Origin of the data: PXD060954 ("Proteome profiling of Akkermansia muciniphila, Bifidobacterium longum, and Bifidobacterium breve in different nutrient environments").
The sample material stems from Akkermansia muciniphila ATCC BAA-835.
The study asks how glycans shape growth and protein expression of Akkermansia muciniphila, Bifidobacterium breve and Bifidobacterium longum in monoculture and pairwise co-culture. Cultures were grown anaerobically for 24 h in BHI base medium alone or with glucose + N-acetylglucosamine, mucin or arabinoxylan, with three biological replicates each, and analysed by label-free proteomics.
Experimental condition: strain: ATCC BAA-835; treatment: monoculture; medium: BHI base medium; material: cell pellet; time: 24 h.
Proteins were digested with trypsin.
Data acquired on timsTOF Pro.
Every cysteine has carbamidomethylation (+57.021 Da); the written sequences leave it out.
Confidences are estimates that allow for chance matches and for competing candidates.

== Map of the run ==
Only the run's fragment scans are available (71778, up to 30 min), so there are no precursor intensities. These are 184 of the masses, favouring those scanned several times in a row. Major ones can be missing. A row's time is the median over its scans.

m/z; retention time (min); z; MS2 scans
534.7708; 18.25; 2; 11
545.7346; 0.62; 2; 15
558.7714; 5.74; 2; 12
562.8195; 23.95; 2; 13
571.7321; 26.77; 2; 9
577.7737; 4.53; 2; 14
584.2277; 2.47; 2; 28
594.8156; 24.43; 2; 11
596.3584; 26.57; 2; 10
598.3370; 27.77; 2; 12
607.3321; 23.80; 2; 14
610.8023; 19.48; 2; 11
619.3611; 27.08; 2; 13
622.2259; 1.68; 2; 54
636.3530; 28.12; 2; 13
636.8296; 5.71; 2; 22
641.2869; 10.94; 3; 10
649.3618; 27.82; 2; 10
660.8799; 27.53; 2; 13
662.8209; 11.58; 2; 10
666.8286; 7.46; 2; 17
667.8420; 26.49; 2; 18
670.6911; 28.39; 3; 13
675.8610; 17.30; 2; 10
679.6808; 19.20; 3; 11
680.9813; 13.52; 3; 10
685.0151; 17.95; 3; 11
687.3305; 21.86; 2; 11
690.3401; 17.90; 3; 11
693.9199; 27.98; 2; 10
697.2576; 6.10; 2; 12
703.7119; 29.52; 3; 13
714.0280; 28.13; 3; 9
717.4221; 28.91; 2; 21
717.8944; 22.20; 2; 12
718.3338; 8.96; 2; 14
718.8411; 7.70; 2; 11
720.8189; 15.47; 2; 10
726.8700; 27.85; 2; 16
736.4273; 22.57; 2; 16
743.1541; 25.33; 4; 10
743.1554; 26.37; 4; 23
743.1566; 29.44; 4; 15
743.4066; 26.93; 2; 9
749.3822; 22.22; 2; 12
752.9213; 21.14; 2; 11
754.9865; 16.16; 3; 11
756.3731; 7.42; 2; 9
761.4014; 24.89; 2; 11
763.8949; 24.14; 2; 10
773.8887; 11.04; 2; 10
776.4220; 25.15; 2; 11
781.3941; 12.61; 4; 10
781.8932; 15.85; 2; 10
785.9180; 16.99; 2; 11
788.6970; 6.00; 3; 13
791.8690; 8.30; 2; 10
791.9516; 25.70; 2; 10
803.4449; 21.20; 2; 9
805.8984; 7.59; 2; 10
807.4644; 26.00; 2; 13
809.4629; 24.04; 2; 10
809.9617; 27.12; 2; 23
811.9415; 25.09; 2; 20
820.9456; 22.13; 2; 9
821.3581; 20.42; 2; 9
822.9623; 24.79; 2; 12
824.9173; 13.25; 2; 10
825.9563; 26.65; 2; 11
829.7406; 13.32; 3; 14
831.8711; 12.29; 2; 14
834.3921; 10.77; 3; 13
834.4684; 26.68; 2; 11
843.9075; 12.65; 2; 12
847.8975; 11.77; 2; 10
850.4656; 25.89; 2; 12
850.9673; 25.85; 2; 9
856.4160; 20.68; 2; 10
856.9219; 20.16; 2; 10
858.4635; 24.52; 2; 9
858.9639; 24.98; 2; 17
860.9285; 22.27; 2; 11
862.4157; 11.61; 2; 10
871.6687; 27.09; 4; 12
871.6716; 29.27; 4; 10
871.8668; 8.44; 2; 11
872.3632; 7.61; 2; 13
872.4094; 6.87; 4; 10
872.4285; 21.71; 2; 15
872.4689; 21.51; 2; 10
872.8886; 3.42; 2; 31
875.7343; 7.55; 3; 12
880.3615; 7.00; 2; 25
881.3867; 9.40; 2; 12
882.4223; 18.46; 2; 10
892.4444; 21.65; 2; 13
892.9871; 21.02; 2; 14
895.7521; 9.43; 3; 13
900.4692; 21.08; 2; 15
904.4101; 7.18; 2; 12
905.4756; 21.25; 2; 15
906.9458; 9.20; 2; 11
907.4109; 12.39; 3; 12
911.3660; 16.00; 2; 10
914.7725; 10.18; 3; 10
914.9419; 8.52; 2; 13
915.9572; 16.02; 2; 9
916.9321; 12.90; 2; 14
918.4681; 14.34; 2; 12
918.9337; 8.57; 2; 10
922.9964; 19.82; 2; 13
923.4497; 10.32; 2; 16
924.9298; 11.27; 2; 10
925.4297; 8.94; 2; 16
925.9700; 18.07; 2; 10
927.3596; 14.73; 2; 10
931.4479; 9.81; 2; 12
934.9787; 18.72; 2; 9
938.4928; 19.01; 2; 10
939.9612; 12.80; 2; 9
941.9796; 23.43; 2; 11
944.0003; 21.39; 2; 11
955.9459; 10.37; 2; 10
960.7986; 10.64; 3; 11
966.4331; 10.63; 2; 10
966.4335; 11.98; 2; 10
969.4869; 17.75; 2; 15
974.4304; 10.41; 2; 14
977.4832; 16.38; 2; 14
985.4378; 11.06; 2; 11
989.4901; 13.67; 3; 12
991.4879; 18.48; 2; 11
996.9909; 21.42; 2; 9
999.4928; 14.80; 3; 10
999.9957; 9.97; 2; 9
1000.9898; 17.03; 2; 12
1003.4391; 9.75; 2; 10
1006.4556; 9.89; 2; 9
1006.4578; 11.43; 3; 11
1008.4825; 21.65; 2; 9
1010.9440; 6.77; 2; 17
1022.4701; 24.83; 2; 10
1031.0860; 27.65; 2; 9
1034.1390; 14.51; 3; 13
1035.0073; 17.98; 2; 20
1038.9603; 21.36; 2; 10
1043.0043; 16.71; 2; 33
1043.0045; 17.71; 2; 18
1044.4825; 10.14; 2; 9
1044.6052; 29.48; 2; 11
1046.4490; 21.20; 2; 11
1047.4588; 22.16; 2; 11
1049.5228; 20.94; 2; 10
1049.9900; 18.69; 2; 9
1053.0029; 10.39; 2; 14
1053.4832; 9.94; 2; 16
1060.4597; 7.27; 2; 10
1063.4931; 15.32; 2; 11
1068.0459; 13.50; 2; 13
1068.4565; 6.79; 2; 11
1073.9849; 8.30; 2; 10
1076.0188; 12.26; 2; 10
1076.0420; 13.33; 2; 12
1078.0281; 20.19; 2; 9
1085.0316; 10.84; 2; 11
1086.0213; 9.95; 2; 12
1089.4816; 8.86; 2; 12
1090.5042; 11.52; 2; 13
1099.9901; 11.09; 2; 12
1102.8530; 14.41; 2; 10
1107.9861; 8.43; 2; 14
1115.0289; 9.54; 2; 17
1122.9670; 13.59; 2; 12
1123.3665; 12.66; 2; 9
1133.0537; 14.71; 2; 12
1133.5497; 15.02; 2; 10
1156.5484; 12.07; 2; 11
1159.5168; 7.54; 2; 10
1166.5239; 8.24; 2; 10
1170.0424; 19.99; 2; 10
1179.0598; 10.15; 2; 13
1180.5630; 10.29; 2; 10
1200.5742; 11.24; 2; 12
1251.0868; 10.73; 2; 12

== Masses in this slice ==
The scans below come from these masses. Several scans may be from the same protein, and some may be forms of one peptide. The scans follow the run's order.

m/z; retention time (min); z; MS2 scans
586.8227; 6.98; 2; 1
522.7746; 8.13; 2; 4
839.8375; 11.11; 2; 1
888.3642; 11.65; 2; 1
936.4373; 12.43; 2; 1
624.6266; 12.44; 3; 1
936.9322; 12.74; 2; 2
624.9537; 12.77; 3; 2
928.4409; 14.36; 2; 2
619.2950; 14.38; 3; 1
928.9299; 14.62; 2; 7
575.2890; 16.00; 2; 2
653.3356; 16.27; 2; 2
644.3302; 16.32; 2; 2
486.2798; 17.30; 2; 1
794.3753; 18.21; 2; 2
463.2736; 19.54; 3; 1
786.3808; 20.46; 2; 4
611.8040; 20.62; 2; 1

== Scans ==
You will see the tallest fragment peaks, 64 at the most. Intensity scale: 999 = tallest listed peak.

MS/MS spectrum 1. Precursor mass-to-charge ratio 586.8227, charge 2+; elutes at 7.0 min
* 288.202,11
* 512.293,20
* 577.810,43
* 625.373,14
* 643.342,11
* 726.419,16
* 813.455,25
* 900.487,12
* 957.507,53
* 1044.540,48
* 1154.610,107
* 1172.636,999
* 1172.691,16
First choice: KSGSSTISHLR
Confidence: near certain
Peaks accounted for:
* 288.20 = y2
* 512.29 = y4
* 577.81 = precursor-H2O 2+
* 625.37 = y5
* 643.34 = b7-H2O
* 726.42 = y6
* 813.46 = y7
* 900.49 = y8
* 957.51 = y9
* 1044.54 = y10
* 1172.64 = precursor

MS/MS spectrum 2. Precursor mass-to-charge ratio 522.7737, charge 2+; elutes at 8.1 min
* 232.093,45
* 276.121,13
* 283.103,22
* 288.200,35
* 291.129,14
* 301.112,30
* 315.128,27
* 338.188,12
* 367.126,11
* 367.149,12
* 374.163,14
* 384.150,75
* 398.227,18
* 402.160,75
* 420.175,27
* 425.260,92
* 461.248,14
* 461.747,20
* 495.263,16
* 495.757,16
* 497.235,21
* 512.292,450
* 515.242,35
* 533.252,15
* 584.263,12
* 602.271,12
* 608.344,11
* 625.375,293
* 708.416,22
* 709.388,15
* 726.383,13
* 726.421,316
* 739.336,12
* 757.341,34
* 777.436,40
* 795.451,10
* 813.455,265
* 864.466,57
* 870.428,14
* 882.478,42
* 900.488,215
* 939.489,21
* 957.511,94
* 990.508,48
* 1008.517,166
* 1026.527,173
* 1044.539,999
Relative to scan 1, the neutral mass is about 128.10 Da lighter. Recurring here: scan 1's y2, y4, y5, y6, y7, y8 and y9.
First choice: SGSSTISHLR
Confidence: near certain
Peaks accounted for:
* 232.09 = b3
* 288.20 = y2
* 301.11 = b4-H2O
* 398.23 = y7-H2O 2+
* 402.16 = b5-H2O
* 420.18 = b5
* 425.26 = y3
* 495.26 = y4-NH3
* 512.29 = y4
* 515.24 = b6-H2O
* 533.25 = b6
* 602.27 = b7-H2O
* 608.34 = y5-NH3
* 625.38 = y5
* 708.42 = y6-H2O
* 709.39 = y6-NH3
* 726.42 = y6
* 739.34 = b8-H2O
* 757.34 = b8
* 795.45 = y7-H2O
* 813.46 = y7
* 870.43 = b9
* 882.48 = y8-H2O
* 900.49 = y8
* 939.49 = y9-H2O
* 957.51 = y9
* 1044.54 = precursor

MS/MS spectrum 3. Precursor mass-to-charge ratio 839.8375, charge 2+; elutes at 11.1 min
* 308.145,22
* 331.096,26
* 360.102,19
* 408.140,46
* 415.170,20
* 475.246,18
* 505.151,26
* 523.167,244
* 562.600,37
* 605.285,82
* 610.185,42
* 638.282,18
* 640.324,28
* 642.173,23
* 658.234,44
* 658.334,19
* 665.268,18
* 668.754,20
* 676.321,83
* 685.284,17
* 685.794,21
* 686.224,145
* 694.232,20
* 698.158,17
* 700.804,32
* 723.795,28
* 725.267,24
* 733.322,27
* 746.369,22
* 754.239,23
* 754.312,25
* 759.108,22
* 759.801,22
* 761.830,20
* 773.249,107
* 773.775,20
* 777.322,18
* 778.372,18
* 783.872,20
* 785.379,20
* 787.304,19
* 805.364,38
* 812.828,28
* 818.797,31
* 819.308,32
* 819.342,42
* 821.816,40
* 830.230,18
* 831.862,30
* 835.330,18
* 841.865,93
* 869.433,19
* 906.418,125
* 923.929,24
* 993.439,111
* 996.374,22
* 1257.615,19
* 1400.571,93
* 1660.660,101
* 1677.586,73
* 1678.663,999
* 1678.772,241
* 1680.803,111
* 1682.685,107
First choice: YDEDYSTEADDVTR
Confidence: near certain
Peaks accounted for:
* 360.10 = int DED
* 408.14 = b3
* 505.15 = b4-H2O
* 523.17 = b4
* 605.29 = y5
* 658.23 = a5
* 676.32 = y6
* 686.22 = b5
* 773.25 = b6
* 805.36 = y7
* 906.42 = y8
* 993.44 = y9
* 1400.57 = y12
* 1678.66 = precursor

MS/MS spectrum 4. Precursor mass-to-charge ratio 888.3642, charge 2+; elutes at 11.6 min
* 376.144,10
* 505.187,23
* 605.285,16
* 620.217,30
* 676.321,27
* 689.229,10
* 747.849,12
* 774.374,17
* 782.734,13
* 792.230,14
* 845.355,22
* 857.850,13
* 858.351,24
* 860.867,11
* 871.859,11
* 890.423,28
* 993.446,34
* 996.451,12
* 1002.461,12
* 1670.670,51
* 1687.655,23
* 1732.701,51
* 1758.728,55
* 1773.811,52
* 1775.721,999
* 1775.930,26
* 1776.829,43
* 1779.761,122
Relative to scan 3, the neutral mass is about 97.05 Da heavier. Shared peaks include that scan's y5, y6 and y9. Moved by the same mass: scan 3's b3 to 505.19 (b4 here), b4 to 620.22 (b5 here).
First choice: PYDEDYSTEADDVTR
Confidence: very likely
Peaks accounted for:
* 376.14 = b3
* 505.19 = b4
* 605.29 = y5
* 620.22 = b5
* 676.32 = y6
* 993.45 = y9
* 1775.72 = precursor

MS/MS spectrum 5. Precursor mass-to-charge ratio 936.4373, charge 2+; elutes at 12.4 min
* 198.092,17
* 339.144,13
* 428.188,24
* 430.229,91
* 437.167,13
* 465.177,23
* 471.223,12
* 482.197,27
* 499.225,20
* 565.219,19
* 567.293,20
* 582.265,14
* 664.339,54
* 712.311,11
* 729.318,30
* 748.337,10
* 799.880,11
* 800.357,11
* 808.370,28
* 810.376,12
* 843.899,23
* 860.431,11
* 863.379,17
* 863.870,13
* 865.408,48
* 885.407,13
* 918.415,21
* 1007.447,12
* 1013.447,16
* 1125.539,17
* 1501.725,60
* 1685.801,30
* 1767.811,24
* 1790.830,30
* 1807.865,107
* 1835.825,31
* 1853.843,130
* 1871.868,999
First choice: NAANGATFLM[Oxidation]NSPHPADK
Confidence: near certain
Peaks accounted for:
* 428.19 = b5
* 430.23 = y4
* 482.20 = b6-NH3
* 499.23 = b6
* 567.29 = y5
* 582.27 = b7-H2O
* 664.34 = y6
* 729.32 = b8-H2O
* 799.88 = y15-NH3 2+
* 808.37 = y15 2+
* 843.90 = y16 2+
* 860.43 = b9
* 863.38 = b17 2+
* 865.41 = y8
* 1007.45 = b10
* 1125.54 = y10
* 1501.73 = y14
* 1871.87 = precursor

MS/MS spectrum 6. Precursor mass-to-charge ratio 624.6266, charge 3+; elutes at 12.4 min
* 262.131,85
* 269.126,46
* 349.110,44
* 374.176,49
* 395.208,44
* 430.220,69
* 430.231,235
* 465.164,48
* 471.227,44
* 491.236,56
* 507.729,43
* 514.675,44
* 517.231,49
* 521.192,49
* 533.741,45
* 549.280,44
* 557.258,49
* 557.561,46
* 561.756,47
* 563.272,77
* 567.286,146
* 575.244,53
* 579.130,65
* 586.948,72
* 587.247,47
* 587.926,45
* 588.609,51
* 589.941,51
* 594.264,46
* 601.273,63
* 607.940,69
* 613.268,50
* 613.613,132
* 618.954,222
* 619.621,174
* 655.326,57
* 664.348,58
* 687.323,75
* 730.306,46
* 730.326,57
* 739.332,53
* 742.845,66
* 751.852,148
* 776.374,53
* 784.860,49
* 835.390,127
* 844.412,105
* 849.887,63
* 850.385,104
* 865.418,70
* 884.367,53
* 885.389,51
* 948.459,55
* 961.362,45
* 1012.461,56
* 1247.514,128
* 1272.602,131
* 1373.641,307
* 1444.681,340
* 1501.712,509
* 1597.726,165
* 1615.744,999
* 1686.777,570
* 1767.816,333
The same neutral mass as scan 5, in a different charge state and at about the same time. Shared peaks include that scan's y4, y5, y6, y8 and y14.
First choice: NAANGATFLM[Oxidation]NSPHPADK
Confidence: near certain
Peaks accounted for:
* 430.23 = y4
* 549.28 = y5-H2O
* 563.27 = y10 2+
* 567.29 = y5
* 618.95 = precursor-NH3 3+
* 655.33 = y12-CH4SO 2+
* 664.35 = y6
* 687.32 = y12 2+
* 730.31 = b8-NH3
* 742.85 = y14-NH3 2+
* 835.39 = y16-NH3 2+
* 865.42 = y8
* 948.46 = y9-CH4SO
* 1012.46 = y9
* 1272.60 = y11
* 1373.64 = y12
* 1444.68 = y13
* 1501.71 = y14
* 1597.73 = y15-H2O
* 1615.74 = y15
* 1686.78 = y16

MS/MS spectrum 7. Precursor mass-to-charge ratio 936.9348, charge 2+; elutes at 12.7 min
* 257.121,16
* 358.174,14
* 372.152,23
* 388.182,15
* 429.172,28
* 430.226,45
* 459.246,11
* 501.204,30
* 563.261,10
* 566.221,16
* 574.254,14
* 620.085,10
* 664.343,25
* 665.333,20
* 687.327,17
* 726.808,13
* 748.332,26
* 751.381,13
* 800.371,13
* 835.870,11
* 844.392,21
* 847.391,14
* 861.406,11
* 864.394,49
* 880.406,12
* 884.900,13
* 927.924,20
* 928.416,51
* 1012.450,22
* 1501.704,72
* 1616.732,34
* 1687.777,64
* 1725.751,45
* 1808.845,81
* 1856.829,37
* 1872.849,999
Relative to scan 5, the neutral mass is about 0.99 Da heavier. Shared peaks include that scan's y4, y6 and y14. Shifted by that mass, divided by the ion's charge: that scan's b5 to 429.17, y16 2+ to 844.39.
First choice: NAAN[Deamidated]GATFLM[Oxidation]NSPHPADK
Confidence: very likely
Peaks accounted for:
* 257.12 = b3
* 372.15 = b4
* 429.17 = b5
* 430.23 = y4
* 563.26 = y10 2+
* 664.34 = y6
* 687.33 = y12 2+
* 748.33 = b8
* 751.38 = y7
* 800.37 = y15-NH3 2+
* 835.87 = y16-NH3 2+
* 844.39 = y16 2+
* 847.39 = y8-H2O
* 861.41 = b9
* 927.92 = precursor-H2O 2+
* 928.42 = precursor-NH3 2+
* 1012.45 = y9
* 1501.70 = y14
* 1616.73 = y15
* 1687.78 = y16
* 1872.85 = precursor

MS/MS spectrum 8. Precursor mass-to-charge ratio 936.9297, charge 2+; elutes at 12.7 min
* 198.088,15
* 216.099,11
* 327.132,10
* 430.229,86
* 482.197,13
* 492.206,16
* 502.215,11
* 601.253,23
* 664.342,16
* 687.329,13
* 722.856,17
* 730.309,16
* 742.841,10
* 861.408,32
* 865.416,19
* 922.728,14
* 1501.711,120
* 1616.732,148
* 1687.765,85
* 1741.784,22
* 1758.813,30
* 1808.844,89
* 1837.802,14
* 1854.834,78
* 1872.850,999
Same precursor as scan 7 and at about the same time. Recurring here: that scan's b9, y4, y6, y12 2+, y14, y15 and y16.
First choice: NAAN[Deamidated]GATFLM[Oxidation]NSPHPADK
Confidence: near certain
Peaks accounted for:
* 430.23 = y4
* 482.20 = b6-H2O
* 601.25 = b7
* 664.34 = y6
* 687.33 = y12 2+
* 730.31 = b8-H2O
* 742.84 = y14-NH3 2+
* 861.41 = b9
* 865.42 = y8
* 1501.71 = y14
* 1616.73 = y15
* 1687.77 = y16
* 1741.78 = y17-NH3
* 1758.81 = y17
* 1872.85 = precursor

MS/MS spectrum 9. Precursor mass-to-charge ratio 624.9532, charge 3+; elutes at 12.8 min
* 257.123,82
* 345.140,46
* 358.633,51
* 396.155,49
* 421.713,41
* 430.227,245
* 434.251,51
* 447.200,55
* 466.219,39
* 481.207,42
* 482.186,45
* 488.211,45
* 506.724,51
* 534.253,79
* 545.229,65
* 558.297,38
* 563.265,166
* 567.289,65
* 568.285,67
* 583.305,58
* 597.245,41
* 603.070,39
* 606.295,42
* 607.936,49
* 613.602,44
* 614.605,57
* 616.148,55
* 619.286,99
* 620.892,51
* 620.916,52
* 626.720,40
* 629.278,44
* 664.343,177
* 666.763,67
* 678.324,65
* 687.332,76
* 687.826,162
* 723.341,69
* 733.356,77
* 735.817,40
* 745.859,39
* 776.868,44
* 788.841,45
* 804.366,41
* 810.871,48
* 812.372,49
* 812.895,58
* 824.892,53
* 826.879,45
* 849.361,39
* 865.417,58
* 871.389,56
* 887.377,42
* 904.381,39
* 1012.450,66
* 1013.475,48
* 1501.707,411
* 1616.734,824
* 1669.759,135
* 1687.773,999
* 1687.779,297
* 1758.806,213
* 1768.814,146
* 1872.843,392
The same neutral mass as scan 8, at another charge and at about the same time. Recurring here: that scan's y4, y6, y8, y12 2+, y14, y15, y16 and y17.
First choice: NAAN[Deamidated]GATFLM[Oxidation]NSPHPADK
Confidence: toss-up
Peaks accounted for:
* 257.12 = b3
* 345.14 = int N[Deamidated]GAT
* 430.23 = y4
* 506.72 = y9 2+
* 563.27 = y10 2+
* 567.29 = y5
* 619.29 = precursor-NH3 3+
* 664.34 = y6
* 678.32 = y12-H2O 2+
* 687.33 = y12 2+
* 733.36 = y7-H2O
* 865.42 = y8
* 871.39 = y17-NH3 2+
* 1012.45 = y9
* 1501.71 = y14
* 1616.73 = y15
* 1669.76 = y16-H2O
* 1687.77 = y16
* 1758.81 = y17
* 1872.84 = precursor

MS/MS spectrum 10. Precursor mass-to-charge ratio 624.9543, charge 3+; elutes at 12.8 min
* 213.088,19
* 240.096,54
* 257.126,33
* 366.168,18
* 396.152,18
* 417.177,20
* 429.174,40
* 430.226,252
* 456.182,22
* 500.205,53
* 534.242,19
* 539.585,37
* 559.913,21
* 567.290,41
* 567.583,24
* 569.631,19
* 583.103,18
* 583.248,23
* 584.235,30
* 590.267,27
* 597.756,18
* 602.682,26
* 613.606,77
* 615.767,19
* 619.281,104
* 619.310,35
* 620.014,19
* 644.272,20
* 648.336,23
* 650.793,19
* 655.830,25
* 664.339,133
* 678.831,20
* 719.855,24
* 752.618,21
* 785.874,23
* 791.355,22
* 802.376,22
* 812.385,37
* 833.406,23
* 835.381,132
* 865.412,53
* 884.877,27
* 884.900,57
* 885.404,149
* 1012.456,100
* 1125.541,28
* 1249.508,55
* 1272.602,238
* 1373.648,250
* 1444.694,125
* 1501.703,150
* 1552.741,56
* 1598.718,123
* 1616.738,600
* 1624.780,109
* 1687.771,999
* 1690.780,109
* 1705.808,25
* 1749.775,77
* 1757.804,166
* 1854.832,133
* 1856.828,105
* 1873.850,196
Same neutral mass as scan 8, at another charge and at about the same time. Shared peaks include scan 8's y4, y6, y8, y14, y15 and y16.
First choice: NAAN[Deamidated]GATFLM[Oxidation]NSPHPADK
Confidence: very likely
Peaks accounted for:
* 240.10 = b3-NH3
* 257.13 = b3
* 429.17 = b5
* 430.23 = y4
* 500.21 = b6
* 539.59 = y15 3+
* 567.29 = y5
* 583.25 = b7-H2O
* 584.24 = b7-NH3
* 619.28 = precursor-NH3 3+
* 664.34 = y6
* 835.38 = y16-H2O 2+
* 865.41 = y8
* 1012.46 = y9
* 1125.54 = y10
* 1272.60 = y11
* 1373.65 = y12
* 1444.69 = y13
* 1501.70 = y14
* 1552.74 = y15-CH4SO
* 1598.72 = y15-H2O
* 1616.74 = y15
* 1687.77 = y16

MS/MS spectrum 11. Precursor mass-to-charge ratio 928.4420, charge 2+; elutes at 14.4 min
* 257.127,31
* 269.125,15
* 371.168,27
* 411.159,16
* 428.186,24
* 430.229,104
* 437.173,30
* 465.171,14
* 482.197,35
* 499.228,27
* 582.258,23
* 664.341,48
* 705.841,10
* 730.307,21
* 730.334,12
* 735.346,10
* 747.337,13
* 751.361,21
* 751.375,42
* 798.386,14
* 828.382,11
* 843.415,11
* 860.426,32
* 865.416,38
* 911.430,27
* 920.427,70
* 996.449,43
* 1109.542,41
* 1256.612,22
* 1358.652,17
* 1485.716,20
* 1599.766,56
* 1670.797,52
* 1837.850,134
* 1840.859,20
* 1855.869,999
Against scan 6, the neutral mass is about 15.99 Da lighter. The peaks in common include scan 6's y4, y6 and y8. Shifted by that mass: that scan's y11 to 1256.61, y14 to 1485.72, y15 to 1599.77, y16 to 1670.80.
First choice: NAANGATFLMNSPHPADK
Confidence: near certain
Peaks accounted for:
* 257.13 = b3
* 371.17 = b4
* 411.16 = b5-NH3
* 428.19 = b5
* 430.23 = y4
* 482.20 = b6-NH3
* 499.23 = b6
* 582.26 = b7-H2O
* 664.34 = y6
* 705.84 = y13-H2O 2+
* 730.31 = b8-NH3
* 747.34 = b8
* 751.38 = y7
* 860.43 = b9
* 865.42 = y8
* 996.45 = y9
* 1109.54 = y10
* 1256.61 = y11
* 1485.72 = y14
* 1599.77 = y15
* 1670.80 = y16
* 1855.87 = precursor

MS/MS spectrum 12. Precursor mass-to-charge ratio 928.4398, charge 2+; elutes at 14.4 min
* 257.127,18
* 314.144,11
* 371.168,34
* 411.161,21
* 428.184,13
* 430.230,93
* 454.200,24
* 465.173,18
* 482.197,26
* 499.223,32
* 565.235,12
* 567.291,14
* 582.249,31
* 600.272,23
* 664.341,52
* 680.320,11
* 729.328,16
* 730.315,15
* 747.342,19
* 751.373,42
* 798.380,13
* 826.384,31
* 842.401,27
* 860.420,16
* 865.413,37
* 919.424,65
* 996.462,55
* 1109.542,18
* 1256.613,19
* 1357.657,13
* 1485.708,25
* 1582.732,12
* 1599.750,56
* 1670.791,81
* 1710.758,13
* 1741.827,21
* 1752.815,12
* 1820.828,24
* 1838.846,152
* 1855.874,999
The same precursor as scan 11 and at about the same time. The peaks in common include scan 11's y7, y8, y9, y10, y11, y14, y15 and y16.
First choice: NAANGATFLMNSPHPADK
Confidence: near certain
Peaks accounted for:
* 257.13 = b3
* 314.14 = int AANG
* 371.17 = b4
* 411.16 = b5-NH3
* 428.18 = b5
* 430.23 = y4
* 482.20 = b6-NH3
* 499.22 = b6
* 567.29 = y5
* 600.27 = b7
* 664.34 = y6
* 729.33 = b8-H2O
* 730.32 = b8-NH3
* 747.34 = b8
* 751.37 = y7
* 842.40 = b9-H2O
* 860.42 = b9
* 865.41 = y8
* 919.42 = precursor-H2O 2+
* 996.46 = y9
* 1109.54 = y10
* 1256.61 = y11
* 1357.66 = y12
* 1485.71 = y14
* 1582.73 = y15-NH3
* 1599.75 = y15
* 1670.79 = y16
* 1741.83 = y17
* 1855.87 = precursor

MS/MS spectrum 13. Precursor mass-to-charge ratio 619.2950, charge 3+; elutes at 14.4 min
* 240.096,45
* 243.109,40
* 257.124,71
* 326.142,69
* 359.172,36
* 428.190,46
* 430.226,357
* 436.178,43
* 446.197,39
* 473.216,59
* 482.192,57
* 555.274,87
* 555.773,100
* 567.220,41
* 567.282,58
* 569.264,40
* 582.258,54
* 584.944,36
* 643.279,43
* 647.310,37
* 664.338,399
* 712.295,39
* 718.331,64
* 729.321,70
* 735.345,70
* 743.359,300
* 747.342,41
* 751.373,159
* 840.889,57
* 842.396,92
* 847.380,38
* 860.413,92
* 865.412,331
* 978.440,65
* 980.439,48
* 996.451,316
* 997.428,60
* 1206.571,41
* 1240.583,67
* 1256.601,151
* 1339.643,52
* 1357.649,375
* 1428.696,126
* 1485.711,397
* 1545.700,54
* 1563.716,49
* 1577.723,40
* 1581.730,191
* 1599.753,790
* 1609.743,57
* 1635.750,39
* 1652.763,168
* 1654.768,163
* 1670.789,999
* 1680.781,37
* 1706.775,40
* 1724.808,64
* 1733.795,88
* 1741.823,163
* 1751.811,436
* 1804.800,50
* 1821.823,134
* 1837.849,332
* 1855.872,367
Same neutral mass as scan 12, at another charge and at about the same time. Recurring here: that scan's y8, y9, y11, y12, y14, y15, y16 and y17.
First choice: NAANGATFLMNSPHPADK
Confidence: near certain
Peaks accounted for:
* 240.10 = b3-NH3
* 243.11 = int ANG
* 257.12 = b3
* 359.17 = int LMN
* 428.19 = b5
* 430.23 = y4
* 482.19 = b6-NH3
* 555.27 = y10 2+
* 555.77 = y10 2+ 13C
* 567.28 = y5
* 582.26 = b7-H2O
* 647.31 = y6-NH3
* 664.34 = y6
* 729.32 = b8-H2O
* 743.36 = y14 2+
* 747.34 = b8
* 751.37 = y7
* 860.41 = b9
* 865.41 = y8
* 978.44 = y9-H2O
* 996.45 = y9
* 1256.60 = y11
* 1339.64 = y12-H2O
* 1357.65 = y12
* 1428.70 = y13
* 1485.71 = y14
* 1577.72 = b16-NH3
* 1581.73 = y15-H2O
* 1599.75 = y15
* 1652.76 = y16-H2O
* 1670.79 = y16
* 1724.81 = y17-NH3
* 1741.82 = y17
* 1855.87 = precursor

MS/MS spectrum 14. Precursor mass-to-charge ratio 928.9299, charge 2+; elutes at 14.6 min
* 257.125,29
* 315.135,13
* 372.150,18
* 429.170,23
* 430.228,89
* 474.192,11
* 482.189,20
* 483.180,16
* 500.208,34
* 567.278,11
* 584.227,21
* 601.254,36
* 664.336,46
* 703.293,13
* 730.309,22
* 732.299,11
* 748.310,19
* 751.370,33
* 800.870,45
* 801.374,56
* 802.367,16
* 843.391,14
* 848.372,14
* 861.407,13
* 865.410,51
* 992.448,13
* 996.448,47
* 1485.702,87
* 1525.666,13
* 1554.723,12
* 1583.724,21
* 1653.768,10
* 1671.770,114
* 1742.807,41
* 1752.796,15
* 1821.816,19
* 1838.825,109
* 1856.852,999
Relative to scan 11, the neutral mass is about 0.98 Da heavier. The peaks in common include that scan's b3, y4, y6, y7, y8, y9 and y14. Shifted by that mass: scan 11's b4 to 372.15, b5 to 429.17, b6 to 500.21, b9 to 861.41, y16 to 1671.77.
First choice: NAAN[Deamidated]GATFLMNSPHPADK
Confidence: near certain
Peaks accounted for:
* 257.13 = b3
* 372.15 = b4
* 429.17 = b5
* 430.23 = y4
* 483.18 = b6-NH3
* 500.21 = b6
* 584.23 = b7-NH3
* 601.25 = b7
* 664.34 = y6
* 730.31 = b8-H2O
* 751.37 = y7
* 800.87 = y15 2+
* 801.37 = y15 2+ 13C
* 843.39 = b9-H2O
* 861.41 = b9
* 865.41 = y8
* 992.45 = b10
* 996.45 = y9
* 1485.70 = y14
* 1653.77 = y16-H2O
* 1671.77 = y16
* 1742.81 = y17
* 1856.85 = precursor

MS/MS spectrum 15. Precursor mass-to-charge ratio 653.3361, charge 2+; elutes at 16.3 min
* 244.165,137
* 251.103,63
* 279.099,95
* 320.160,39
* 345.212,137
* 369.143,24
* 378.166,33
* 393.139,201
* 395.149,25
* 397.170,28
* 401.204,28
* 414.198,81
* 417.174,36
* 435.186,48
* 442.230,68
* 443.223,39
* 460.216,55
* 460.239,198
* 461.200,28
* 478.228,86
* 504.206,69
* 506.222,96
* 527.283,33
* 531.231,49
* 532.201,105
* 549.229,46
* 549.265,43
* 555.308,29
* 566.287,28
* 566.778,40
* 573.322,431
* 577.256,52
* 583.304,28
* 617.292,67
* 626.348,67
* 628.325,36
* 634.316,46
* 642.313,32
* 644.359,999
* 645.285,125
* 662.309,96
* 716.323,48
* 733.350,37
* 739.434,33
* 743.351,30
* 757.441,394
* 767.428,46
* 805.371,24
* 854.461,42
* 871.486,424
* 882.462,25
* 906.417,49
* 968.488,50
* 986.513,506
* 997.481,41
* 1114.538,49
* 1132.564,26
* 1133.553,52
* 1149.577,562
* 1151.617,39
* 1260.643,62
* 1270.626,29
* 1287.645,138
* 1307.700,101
First choice: GVYDNLALDTPK
Confidence: near certain
Peaks accounted for:
* 244.17 = y2
* 251.10 = int YD-CO
* 279.10 = int YD
* 320.16 = b3
* 345.21 = y3
* 378.17 = int VYD
* 393.14 = int YDN
* 401.20 = int ALDT
* 414.20 = int DNLA
* 417.17 = b4-H2O
* 435.19 = b4
* 442.23 = y4-H2O
* 460.24 = y4
* 506.22 = int YDNL
* 532.20 = b5-NH3
* 549.23 = b5
* 555.31 = y5-H2O
* 566.29 = y10-H2O 2+
* 566.78 = y10-NH3 2+
* 573.32 = y5
* 626.35 = y6-H2O
* 634.32 = a6
* 644.36 = y6
* 645.29 = b6-NH3
* 662.31 = b6
* 716.32 = b7-NH3
* 733.35 = b7
* 739.43 = y7-H2O
* 757.44 = y7
* 854.46 = y8-NH3
* 871.49 = y8
* 986.51 = y9
* 1149.58 = y10

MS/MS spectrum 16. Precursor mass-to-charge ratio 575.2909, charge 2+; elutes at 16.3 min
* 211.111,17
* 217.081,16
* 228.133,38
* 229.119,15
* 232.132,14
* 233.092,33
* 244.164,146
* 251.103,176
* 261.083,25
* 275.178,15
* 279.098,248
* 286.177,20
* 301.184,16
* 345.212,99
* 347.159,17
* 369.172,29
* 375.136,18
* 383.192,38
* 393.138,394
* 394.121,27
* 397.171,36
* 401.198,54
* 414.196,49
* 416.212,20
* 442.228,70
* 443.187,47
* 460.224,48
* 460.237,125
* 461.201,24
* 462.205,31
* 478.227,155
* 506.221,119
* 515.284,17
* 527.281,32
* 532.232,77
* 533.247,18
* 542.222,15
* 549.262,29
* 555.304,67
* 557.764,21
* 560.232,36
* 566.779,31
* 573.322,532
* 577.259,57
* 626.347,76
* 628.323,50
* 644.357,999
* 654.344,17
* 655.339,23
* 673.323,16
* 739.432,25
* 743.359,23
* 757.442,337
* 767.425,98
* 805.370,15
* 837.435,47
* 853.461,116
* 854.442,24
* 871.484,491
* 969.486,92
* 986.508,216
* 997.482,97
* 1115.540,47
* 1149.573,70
Against scan 15, this peptide measures about 156.09 Da lighter. Recurring here: scan 15's y2, y3, y4, y5, y6, y7, y8 and y9. Shifted by that mass: that scan's b4 to 279.10 (b2 here), b5 to 393.14 (b3 here), b6 to 506.22 (b4 here), b7 to 577.26 (b5 here).
First choice: YDNLALDTPK
Confidence: near certain
Peaks accounted for:
* 217.08 = int DT
* 228.13 = int NL
* 229.12 = int LD
* 244.16 = y2
* 251.10 = a2
* 261.08 = b2-H2O
* 279.10 = b2
* 345.21 = y3
* 393.14 = b3
* 401.20 = int ALDT
* 414.20 = int DNLA
* 442.23 = y4-H2O
* 460.24 = y4
* 478.23 = a4
* 506.22 = b4
* 549.26 = a5
* 560.23 = b5-NH3
* 566.78 = precursor-NH3 2+
* 573.32 = y5
* 577.26 = b5
* 626.35 = y6-H2O
* 644.36 = y6
* 739.43 = y7-H2O
* 757.44 = y7
* 805.37 = b7
* 871.48 = y8
* 969.49 = y9-NH3
* 986.51 = y9
* 1149.57 = precursor

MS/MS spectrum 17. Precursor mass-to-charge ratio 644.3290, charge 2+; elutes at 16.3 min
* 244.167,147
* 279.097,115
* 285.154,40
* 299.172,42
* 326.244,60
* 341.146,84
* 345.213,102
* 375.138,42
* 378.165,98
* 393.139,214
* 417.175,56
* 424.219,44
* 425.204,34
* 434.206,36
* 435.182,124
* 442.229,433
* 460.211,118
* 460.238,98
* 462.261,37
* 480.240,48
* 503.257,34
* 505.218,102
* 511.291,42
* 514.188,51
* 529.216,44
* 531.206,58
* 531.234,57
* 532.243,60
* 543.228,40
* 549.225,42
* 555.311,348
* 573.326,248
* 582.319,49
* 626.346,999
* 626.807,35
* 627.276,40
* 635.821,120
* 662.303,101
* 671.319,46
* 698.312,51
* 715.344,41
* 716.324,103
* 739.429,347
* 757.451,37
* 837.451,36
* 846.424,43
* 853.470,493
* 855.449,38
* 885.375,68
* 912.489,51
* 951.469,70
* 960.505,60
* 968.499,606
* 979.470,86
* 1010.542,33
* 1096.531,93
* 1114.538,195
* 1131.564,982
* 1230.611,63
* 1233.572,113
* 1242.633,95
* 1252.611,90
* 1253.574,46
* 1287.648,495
Relative to scan 15, the neutral mass is about 18.01 Da lighter. The peaks in common include that scan's b4, b5, b6, y2 and y3. Moved by the same mass: scan 15's y4 to 442.23, y5 to 555.31, y6 to 626.35, y7 to 739.43, y8 to 853.47.
First choice: GVYDNLALD[Dehydrated]TPK
Confidence: likely
Not ruled out: GVYDNLALDT[Dehydrated]PK [long shot]
The fragments leave the site open.
Peaks accounted for, assuming the first:
* 244.17 = y2
* 279.10 = int YD
* 299.17 = int NLA
* 345.21 = y3
* 378.17 = int VYD
* 393.14 = int YDN
* 417.18 = b4-H2O
* 424.22 = y4-H2O
* 425.20 = y4-NH3
* 435.18 = b4
* 442.23 = y4
* 531.21 = b5-H2O
* 549.23 = b5
* 555.31 = y5
* 626.35 = y6
* 635.82 = precursor-NH3 2+
* 662.30 = b6
* 715.34 = b7-H2O
* 716.32 = b7-NH3
* 739.43 = y7
* 846.42 = b8
* 853.47 = y8
* 951.47 = y9-NH3
* 968.50 = y9
* 1114.54 = y10-NH3
* 1131.56 = y10
* 1230.61 = y11
* 1287.65 = precursor

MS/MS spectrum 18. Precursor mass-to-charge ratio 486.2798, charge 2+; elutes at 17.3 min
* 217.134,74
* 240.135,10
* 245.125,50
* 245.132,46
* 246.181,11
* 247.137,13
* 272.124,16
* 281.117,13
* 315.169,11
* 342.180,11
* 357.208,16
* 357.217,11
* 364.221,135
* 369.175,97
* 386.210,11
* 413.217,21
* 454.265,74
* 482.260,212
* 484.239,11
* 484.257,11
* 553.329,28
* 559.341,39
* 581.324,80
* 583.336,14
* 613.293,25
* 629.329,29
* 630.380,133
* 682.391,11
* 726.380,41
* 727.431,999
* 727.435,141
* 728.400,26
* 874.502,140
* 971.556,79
First choice: PFPAAELVK
Confidence: near certain
Peaks accounted for:
* 217.13 = a2
* 240.14 = int PAA
* 245.13 = b2
* 246.18 = y2
* 272.12 = int AAE
* 342.18 = b3
* 364.22 = y7 2+
* 369.18 = int PAAE
* 413.22 = b4
* 482.26 = int PAAEL
* 484.26 = b5
* 559.34 = y5
* 581.32 = int PAAELV
* 613.29 = b6
* 630.38 = y6
* 726.38 = b7
* 727.44 = y7
* 874.50 = y8
* 971.56 = precursor

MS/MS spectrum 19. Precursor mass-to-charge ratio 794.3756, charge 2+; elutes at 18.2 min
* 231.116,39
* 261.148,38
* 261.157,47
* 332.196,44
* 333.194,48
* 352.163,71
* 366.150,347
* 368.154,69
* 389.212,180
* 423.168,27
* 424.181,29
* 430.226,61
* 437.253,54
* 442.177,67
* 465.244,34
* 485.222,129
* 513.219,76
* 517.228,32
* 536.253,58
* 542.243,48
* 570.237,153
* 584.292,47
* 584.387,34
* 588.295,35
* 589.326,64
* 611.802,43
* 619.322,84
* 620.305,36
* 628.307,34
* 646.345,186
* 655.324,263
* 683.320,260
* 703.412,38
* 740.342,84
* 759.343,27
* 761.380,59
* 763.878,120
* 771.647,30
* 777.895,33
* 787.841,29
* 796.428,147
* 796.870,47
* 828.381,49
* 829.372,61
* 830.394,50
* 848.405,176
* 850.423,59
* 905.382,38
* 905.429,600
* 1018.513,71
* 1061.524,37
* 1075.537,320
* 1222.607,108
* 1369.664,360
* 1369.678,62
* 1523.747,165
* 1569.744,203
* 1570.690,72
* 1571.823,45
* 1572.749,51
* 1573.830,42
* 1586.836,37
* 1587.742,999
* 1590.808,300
First choice: AM[Oxidation]FFGLGSDGTVGANK
Confidence: near certain
Peaks accounted for:
* 261.16 = y2
* 332.20 = y3
* 352.16 = int FFG
* 366.15 = b3
* 389.21 = y4
* 442.18 = int M[Oxidation]FF
* 485.22 = a4
* 513.22 = b4
* 542.24 = a5
* 570.24 = b5
* 589.33 = y6
* 611.80 = y13 2+
* 619.32 = b6-CH4SO
* 646.35 = y7
* 655.32 = a6
* 683.32 = b6
* 740.34 = b7
* 761.38 = y8
* 830.39 = y9-H2O
* 848.41 = y9
* 905.43 = y10
* 1018.51 = y11
* 1075.54 = y12
* 1222.61 = y13
* 1369.68 = y14
* 1587.74 = precursor

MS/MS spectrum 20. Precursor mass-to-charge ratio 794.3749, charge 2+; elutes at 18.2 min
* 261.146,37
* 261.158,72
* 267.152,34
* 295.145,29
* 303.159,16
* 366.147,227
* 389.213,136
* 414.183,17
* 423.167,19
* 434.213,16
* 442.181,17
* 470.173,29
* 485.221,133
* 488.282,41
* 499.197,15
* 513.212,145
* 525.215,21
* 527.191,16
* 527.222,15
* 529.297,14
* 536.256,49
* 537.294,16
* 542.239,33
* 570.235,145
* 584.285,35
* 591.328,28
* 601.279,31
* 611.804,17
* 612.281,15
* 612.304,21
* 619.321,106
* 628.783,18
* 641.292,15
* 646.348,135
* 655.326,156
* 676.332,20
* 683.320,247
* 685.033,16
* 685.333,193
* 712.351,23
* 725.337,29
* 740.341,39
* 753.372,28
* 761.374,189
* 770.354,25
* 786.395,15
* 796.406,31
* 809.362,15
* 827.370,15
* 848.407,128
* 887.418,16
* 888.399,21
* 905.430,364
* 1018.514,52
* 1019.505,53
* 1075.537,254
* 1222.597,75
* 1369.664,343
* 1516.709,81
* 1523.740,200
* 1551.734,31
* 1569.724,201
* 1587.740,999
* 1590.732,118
The same precursor as scan 19 and at about the same time. Shared peaks include that scan's y8, y9, y10, y11, y12, y13, y13 2+ and y14.
First choice: AM[Oxidation]FFGLGSDGTVGANK
Confidence: near certain
Peaks accounted for:
* 261.16 = y2
* 295.15 = int FF
* 366.15 = b3
* 389.21 = y4
* 442.18 = int M[Oxidation]FF
* 485.22 = a4
* 488.28 = y5
* 499.20 = int M[Oxidation]FFG
* 513.21 = b4
* 542.24 = a5
* 570.24 = b5
* 611.80 = y13 2+
* 612.30 = y13 2+ 13C
* 619.32 = b6-CH4SO
* 646.35 = y7
* 655.33 = a6
* 676.33 = y14-H2O 2+
* 683.32 = b6
* 685.33 = y14 2+
* 740.34 = b7
* 761.37 = y8
* 809.36 = b8-H2O
* 827.37 = b8
* 848.41 = y9
* 887.42 = y10-H2O
* 888.40 = y10-NH3
* 905.43 = y10
* 1018.51 = y11
* 1075.54 = y12
* 1222.60 = y13
* 1369.66 = y14
* 1516.71 = y15
* 1587.74 = precursor

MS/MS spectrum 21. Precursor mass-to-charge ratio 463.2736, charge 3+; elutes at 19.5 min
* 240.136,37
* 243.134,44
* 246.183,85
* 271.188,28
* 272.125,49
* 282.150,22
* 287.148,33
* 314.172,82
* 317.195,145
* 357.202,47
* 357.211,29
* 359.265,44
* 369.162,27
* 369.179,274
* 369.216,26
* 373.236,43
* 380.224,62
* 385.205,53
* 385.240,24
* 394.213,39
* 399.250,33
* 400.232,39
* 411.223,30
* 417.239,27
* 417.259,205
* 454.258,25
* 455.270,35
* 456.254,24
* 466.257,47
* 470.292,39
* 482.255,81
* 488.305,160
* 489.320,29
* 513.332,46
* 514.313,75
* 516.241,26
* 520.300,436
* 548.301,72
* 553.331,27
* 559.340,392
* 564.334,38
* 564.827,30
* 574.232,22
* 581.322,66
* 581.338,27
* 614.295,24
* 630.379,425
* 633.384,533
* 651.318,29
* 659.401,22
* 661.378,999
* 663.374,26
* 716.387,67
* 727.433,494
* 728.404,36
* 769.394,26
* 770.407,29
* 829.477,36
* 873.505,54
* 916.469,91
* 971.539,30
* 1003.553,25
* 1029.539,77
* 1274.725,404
Relative to scan 18, the neutral mass is about 416.25 Da heavier. The peaks in common include scan 18's y2, y5, y6 and y7. Moved by the same mass: that scan's b2 to 661.38 (b5 here), b4 to 829.48 (b7 here), b6 to 1029.54 (b9 here).
First choice: LFRPFPAAELVK
Confidence: near certain
Peaks accounted for:
* 243.13 = int EL
* 246.18 = y2
* 272.13 = int AAE
* 314.17 = int AEL
* 359.27 = y3
* 385.21 = int AAEL
* 399.25 = b3-H2O
* 400.23 = b3-NH3
* 417.26 = b3
* 470.29 = y4-H2O
* 488.31 = y4
* 514.31 = b4
* 559.34 = y5
* 564.33 = y10 2+
* 630.38 = y6
* 633.38 = a5
* 661.38 = b5
* 727.43 = y7
* 829.48 = b7
* 971.54 = y9
* 1029.54 = b9
* 1274.73 = y11

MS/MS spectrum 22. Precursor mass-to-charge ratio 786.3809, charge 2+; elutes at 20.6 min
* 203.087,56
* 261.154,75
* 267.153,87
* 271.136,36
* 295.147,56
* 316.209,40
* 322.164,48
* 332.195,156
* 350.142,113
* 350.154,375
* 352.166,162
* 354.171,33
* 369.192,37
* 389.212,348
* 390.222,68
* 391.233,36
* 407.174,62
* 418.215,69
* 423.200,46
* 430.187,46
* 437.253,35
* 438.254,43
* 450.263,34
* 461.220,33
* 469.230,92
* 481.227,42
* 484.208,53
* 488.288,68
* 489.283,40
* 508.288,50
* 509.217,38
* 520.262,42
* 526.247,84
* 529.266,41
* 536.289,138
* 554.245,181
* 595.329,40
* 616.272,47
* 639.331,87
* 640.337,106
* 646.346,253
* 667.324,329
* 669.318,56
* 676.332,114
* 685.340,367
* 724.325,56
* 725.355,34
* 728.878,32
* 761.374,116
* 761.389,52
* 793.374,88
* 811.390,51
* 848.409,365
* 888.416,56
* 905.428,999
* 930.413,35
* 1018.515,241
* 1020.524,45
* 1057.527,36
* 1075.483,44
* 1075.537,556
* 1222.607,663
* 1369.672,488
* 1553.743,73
Compared with scan 20, the neutral mass is about 15.99 Da lighter. Shared peaks include that scan's y8, y9, y10, y11, y12, y13, y14 and y14 2+. Moved by the same mass: scan 20's b3 to 350.15, b5 to 554.25, b6 to 667.32, b8 to 811.39.
First choice: AMFFGLGSDGTVGANK
Confidence: near certain
Peaks accounted for:
* 203.09 = b2
* 261.15 = y2
* 322.16 = a3
* 332.20 = y3
* 350.15 = b3
* 352.17 = int FFG
* 389.21 = y4
* 488.29 = y5
* 526.25 = a5
* 529.27 = y12-H2O 2+
* 554.25 = b5
* 639.33 = a6
* 646.35 = y7
* 667.32 = b6
* 676.33 = y14-H2O 2+
* 685.34 = y14 2+
* 761.37 = y8
* 793.37 = b8-H2O
* 811.39 = b8
* 848.41 = y9
* 888.42 = y10-NH3
* 905.43 = y10
* 1018.52 = y11
* 1057.53 = y12-H2O
* 1075.54 = y12
* 1222.61 = y13
* 1369.67 = y14

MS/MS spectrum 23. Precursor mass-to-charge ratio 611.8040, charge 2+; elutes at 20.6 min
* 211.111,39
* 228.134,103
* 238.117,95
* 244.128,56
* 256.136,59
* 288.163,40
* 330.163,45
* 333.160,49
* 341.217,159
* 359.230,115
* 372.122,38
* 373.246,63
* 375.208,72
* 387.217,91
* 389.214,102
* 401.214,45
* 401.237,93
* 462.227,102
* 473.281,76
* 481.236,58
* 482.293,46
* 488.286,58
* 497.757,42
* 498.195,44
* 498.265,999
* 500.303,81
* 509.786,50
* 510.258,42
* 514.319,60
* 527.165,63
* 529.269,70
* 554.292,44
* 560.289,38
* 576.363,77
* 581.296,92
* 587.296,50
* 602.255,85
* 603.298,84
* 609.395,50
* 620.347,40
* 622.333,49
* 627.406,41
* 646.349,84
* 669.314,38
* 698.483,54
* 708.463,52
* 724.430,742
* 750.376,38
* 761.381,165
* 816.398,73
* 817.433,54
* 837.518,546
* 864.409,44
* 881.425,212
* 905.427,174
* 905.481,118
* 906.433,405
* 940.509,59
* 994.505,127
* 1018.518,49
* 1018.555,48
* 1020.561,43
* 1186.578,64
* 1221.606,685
Relative to scan 22, this peptide measures about 349.15 Da lighter. Shared peaks include scan 22's y4, y5, y7, y8, y10 and y11. Moved by the same mass: scan 22's b8 to 462.23 (b5 here).
First choice: FGLGSDGTVGANK
Confidence: very likely
Peaks accounted for:
* 244.13 = y2-NH3
* 375.21 = b4
* 389.21 = y4
* 462.23 = b5
* 488.29 = y5
* 529.27 = y12-H2O 2+
* 603.30 = precursor-NH3 2+
* 646.35 = y7
* 761.38 = y8
* 816.40 = b9-H2O
* 905.43 = y10
* 1018.52 = y11

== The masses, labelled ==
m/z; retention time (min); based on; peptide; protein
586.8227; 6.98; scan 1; KSGSSTISHLR; Pyruvate flavodoxin/ferredoxin oxidoreductase domain protein (B2UQ98)
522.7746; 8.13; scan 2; SGSSTISHLR; Pyruvate flavodoxin/ferredoxin oxidoreductase domain protein (B2UQ98)
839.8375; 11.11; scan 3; YDEDYSTEADDVTR; Pyruvate flavodoxin/ferredoxin oxidoreductase domain protein (B2UQ98)
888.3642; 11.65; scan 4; PYDEDYSTEADDVTR; Pyruvate flavodoxin/ferredoxin oxidoreductase domain protein (B2UQ98)
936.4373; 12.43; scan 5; NAANGATFLM[Oxidation]NSPHPADK; Pyruvate flavodoxin/ferredoxin oxidoreductase domain protein (B2UQ98)
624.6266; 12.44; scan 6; NAANGATFLM[Oxidation]NSPHPADK; Pyruvate flavodoxin/ferredoxin oxidoreductase domain protein (B2UQ98)
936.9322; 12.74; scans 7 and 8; NAAN[Deamidated]GATFLM[Oxidation]NSPHPADK; Pyruvate flavodoxin/ferredoxin oxidoreductase domain protein (B2UQ98)
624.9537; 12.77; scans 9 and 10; NAAN[Deamidated]GATFLM[Oxidation]NSPHPADK; Pyruvate flavodoxin/ferredoxin oxidoreductase domain protein (B2UQ98)
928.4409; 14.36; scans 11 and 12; NAANGATFLMNSPHPADK; Pyruvate flavodoxin/ferredoxin oxidoreductase domain protein (B2UQ98)
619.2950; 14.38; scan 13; NAANGATFLMNSPHPADK; Pyruvate flavodoxin/ferredoxin oxidoreductase domain protein (B2UQ98)
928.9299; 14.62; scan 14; NAAN[Deamidated]GATFLMNSPHPADK; Pyruvate flavodoxin/ferredoxin oxidoreductase domain protein (B2UQ98)
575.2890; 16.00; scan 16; YDNLALDTPK; Pyruvate flavodoxin/ferredoxin oxidoreductase domain protein (B2UQ98)
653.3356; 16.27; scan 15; GVYDNLALDTPK; Pyruvate flavodoxin/ferredoxin oxidoreductase domain protein (B2UQ98)
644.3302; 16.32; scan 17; GVYDNLALD[Dehydrated]TPK (site uncertain); Pyruvate flavodoxin/ferredoxin oxidoreductase domain protein (B2UQ98)
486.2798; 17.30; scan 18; PFPAAELVK; Pyruvate flavodoxin/ferredoxin oxidoreductase domain protein (B2UQ98)
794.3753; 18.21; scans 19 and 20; AM[Oxidation]FFGLGSDGTVGANK; Pyruvate flavodoxin/ferredoxin oxidoreductase domain protein (B2UQ98)
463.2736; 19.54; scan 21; LFRPFPAAELVK; Pyruvate flavodoxin/ferredoxin oxidoreductase domain protein (B2UQ98)
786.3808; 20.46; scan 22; AMFFGLGSDGTVGANK; Pyruvate flavodoxin/ferredoxin oxidoreductase domain protein (B2UQ98)
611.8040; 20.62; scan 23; FGLGSDGTVGANK; Pyruvate flavodoxin/ferredoxin oxidoreductase domain protein (B2UQ98)

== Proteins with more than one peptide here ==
- Scans 1, 2, 3, 4, 5, 6, 7, 8, 10, 11, 12, 13, 14, 15, 16, 17, 18, 19, 20, 21, 22 and 23: 11 peptides of Pyruvate flavodoxin/ferredoxin oxidoreductase domain protein (Amuc_0799, B2UQ98). These scans cover residues 309-320, 390-401, 418-448, 472-482 and 516-533 of its 1192 residues. Scan 9 may belong here too.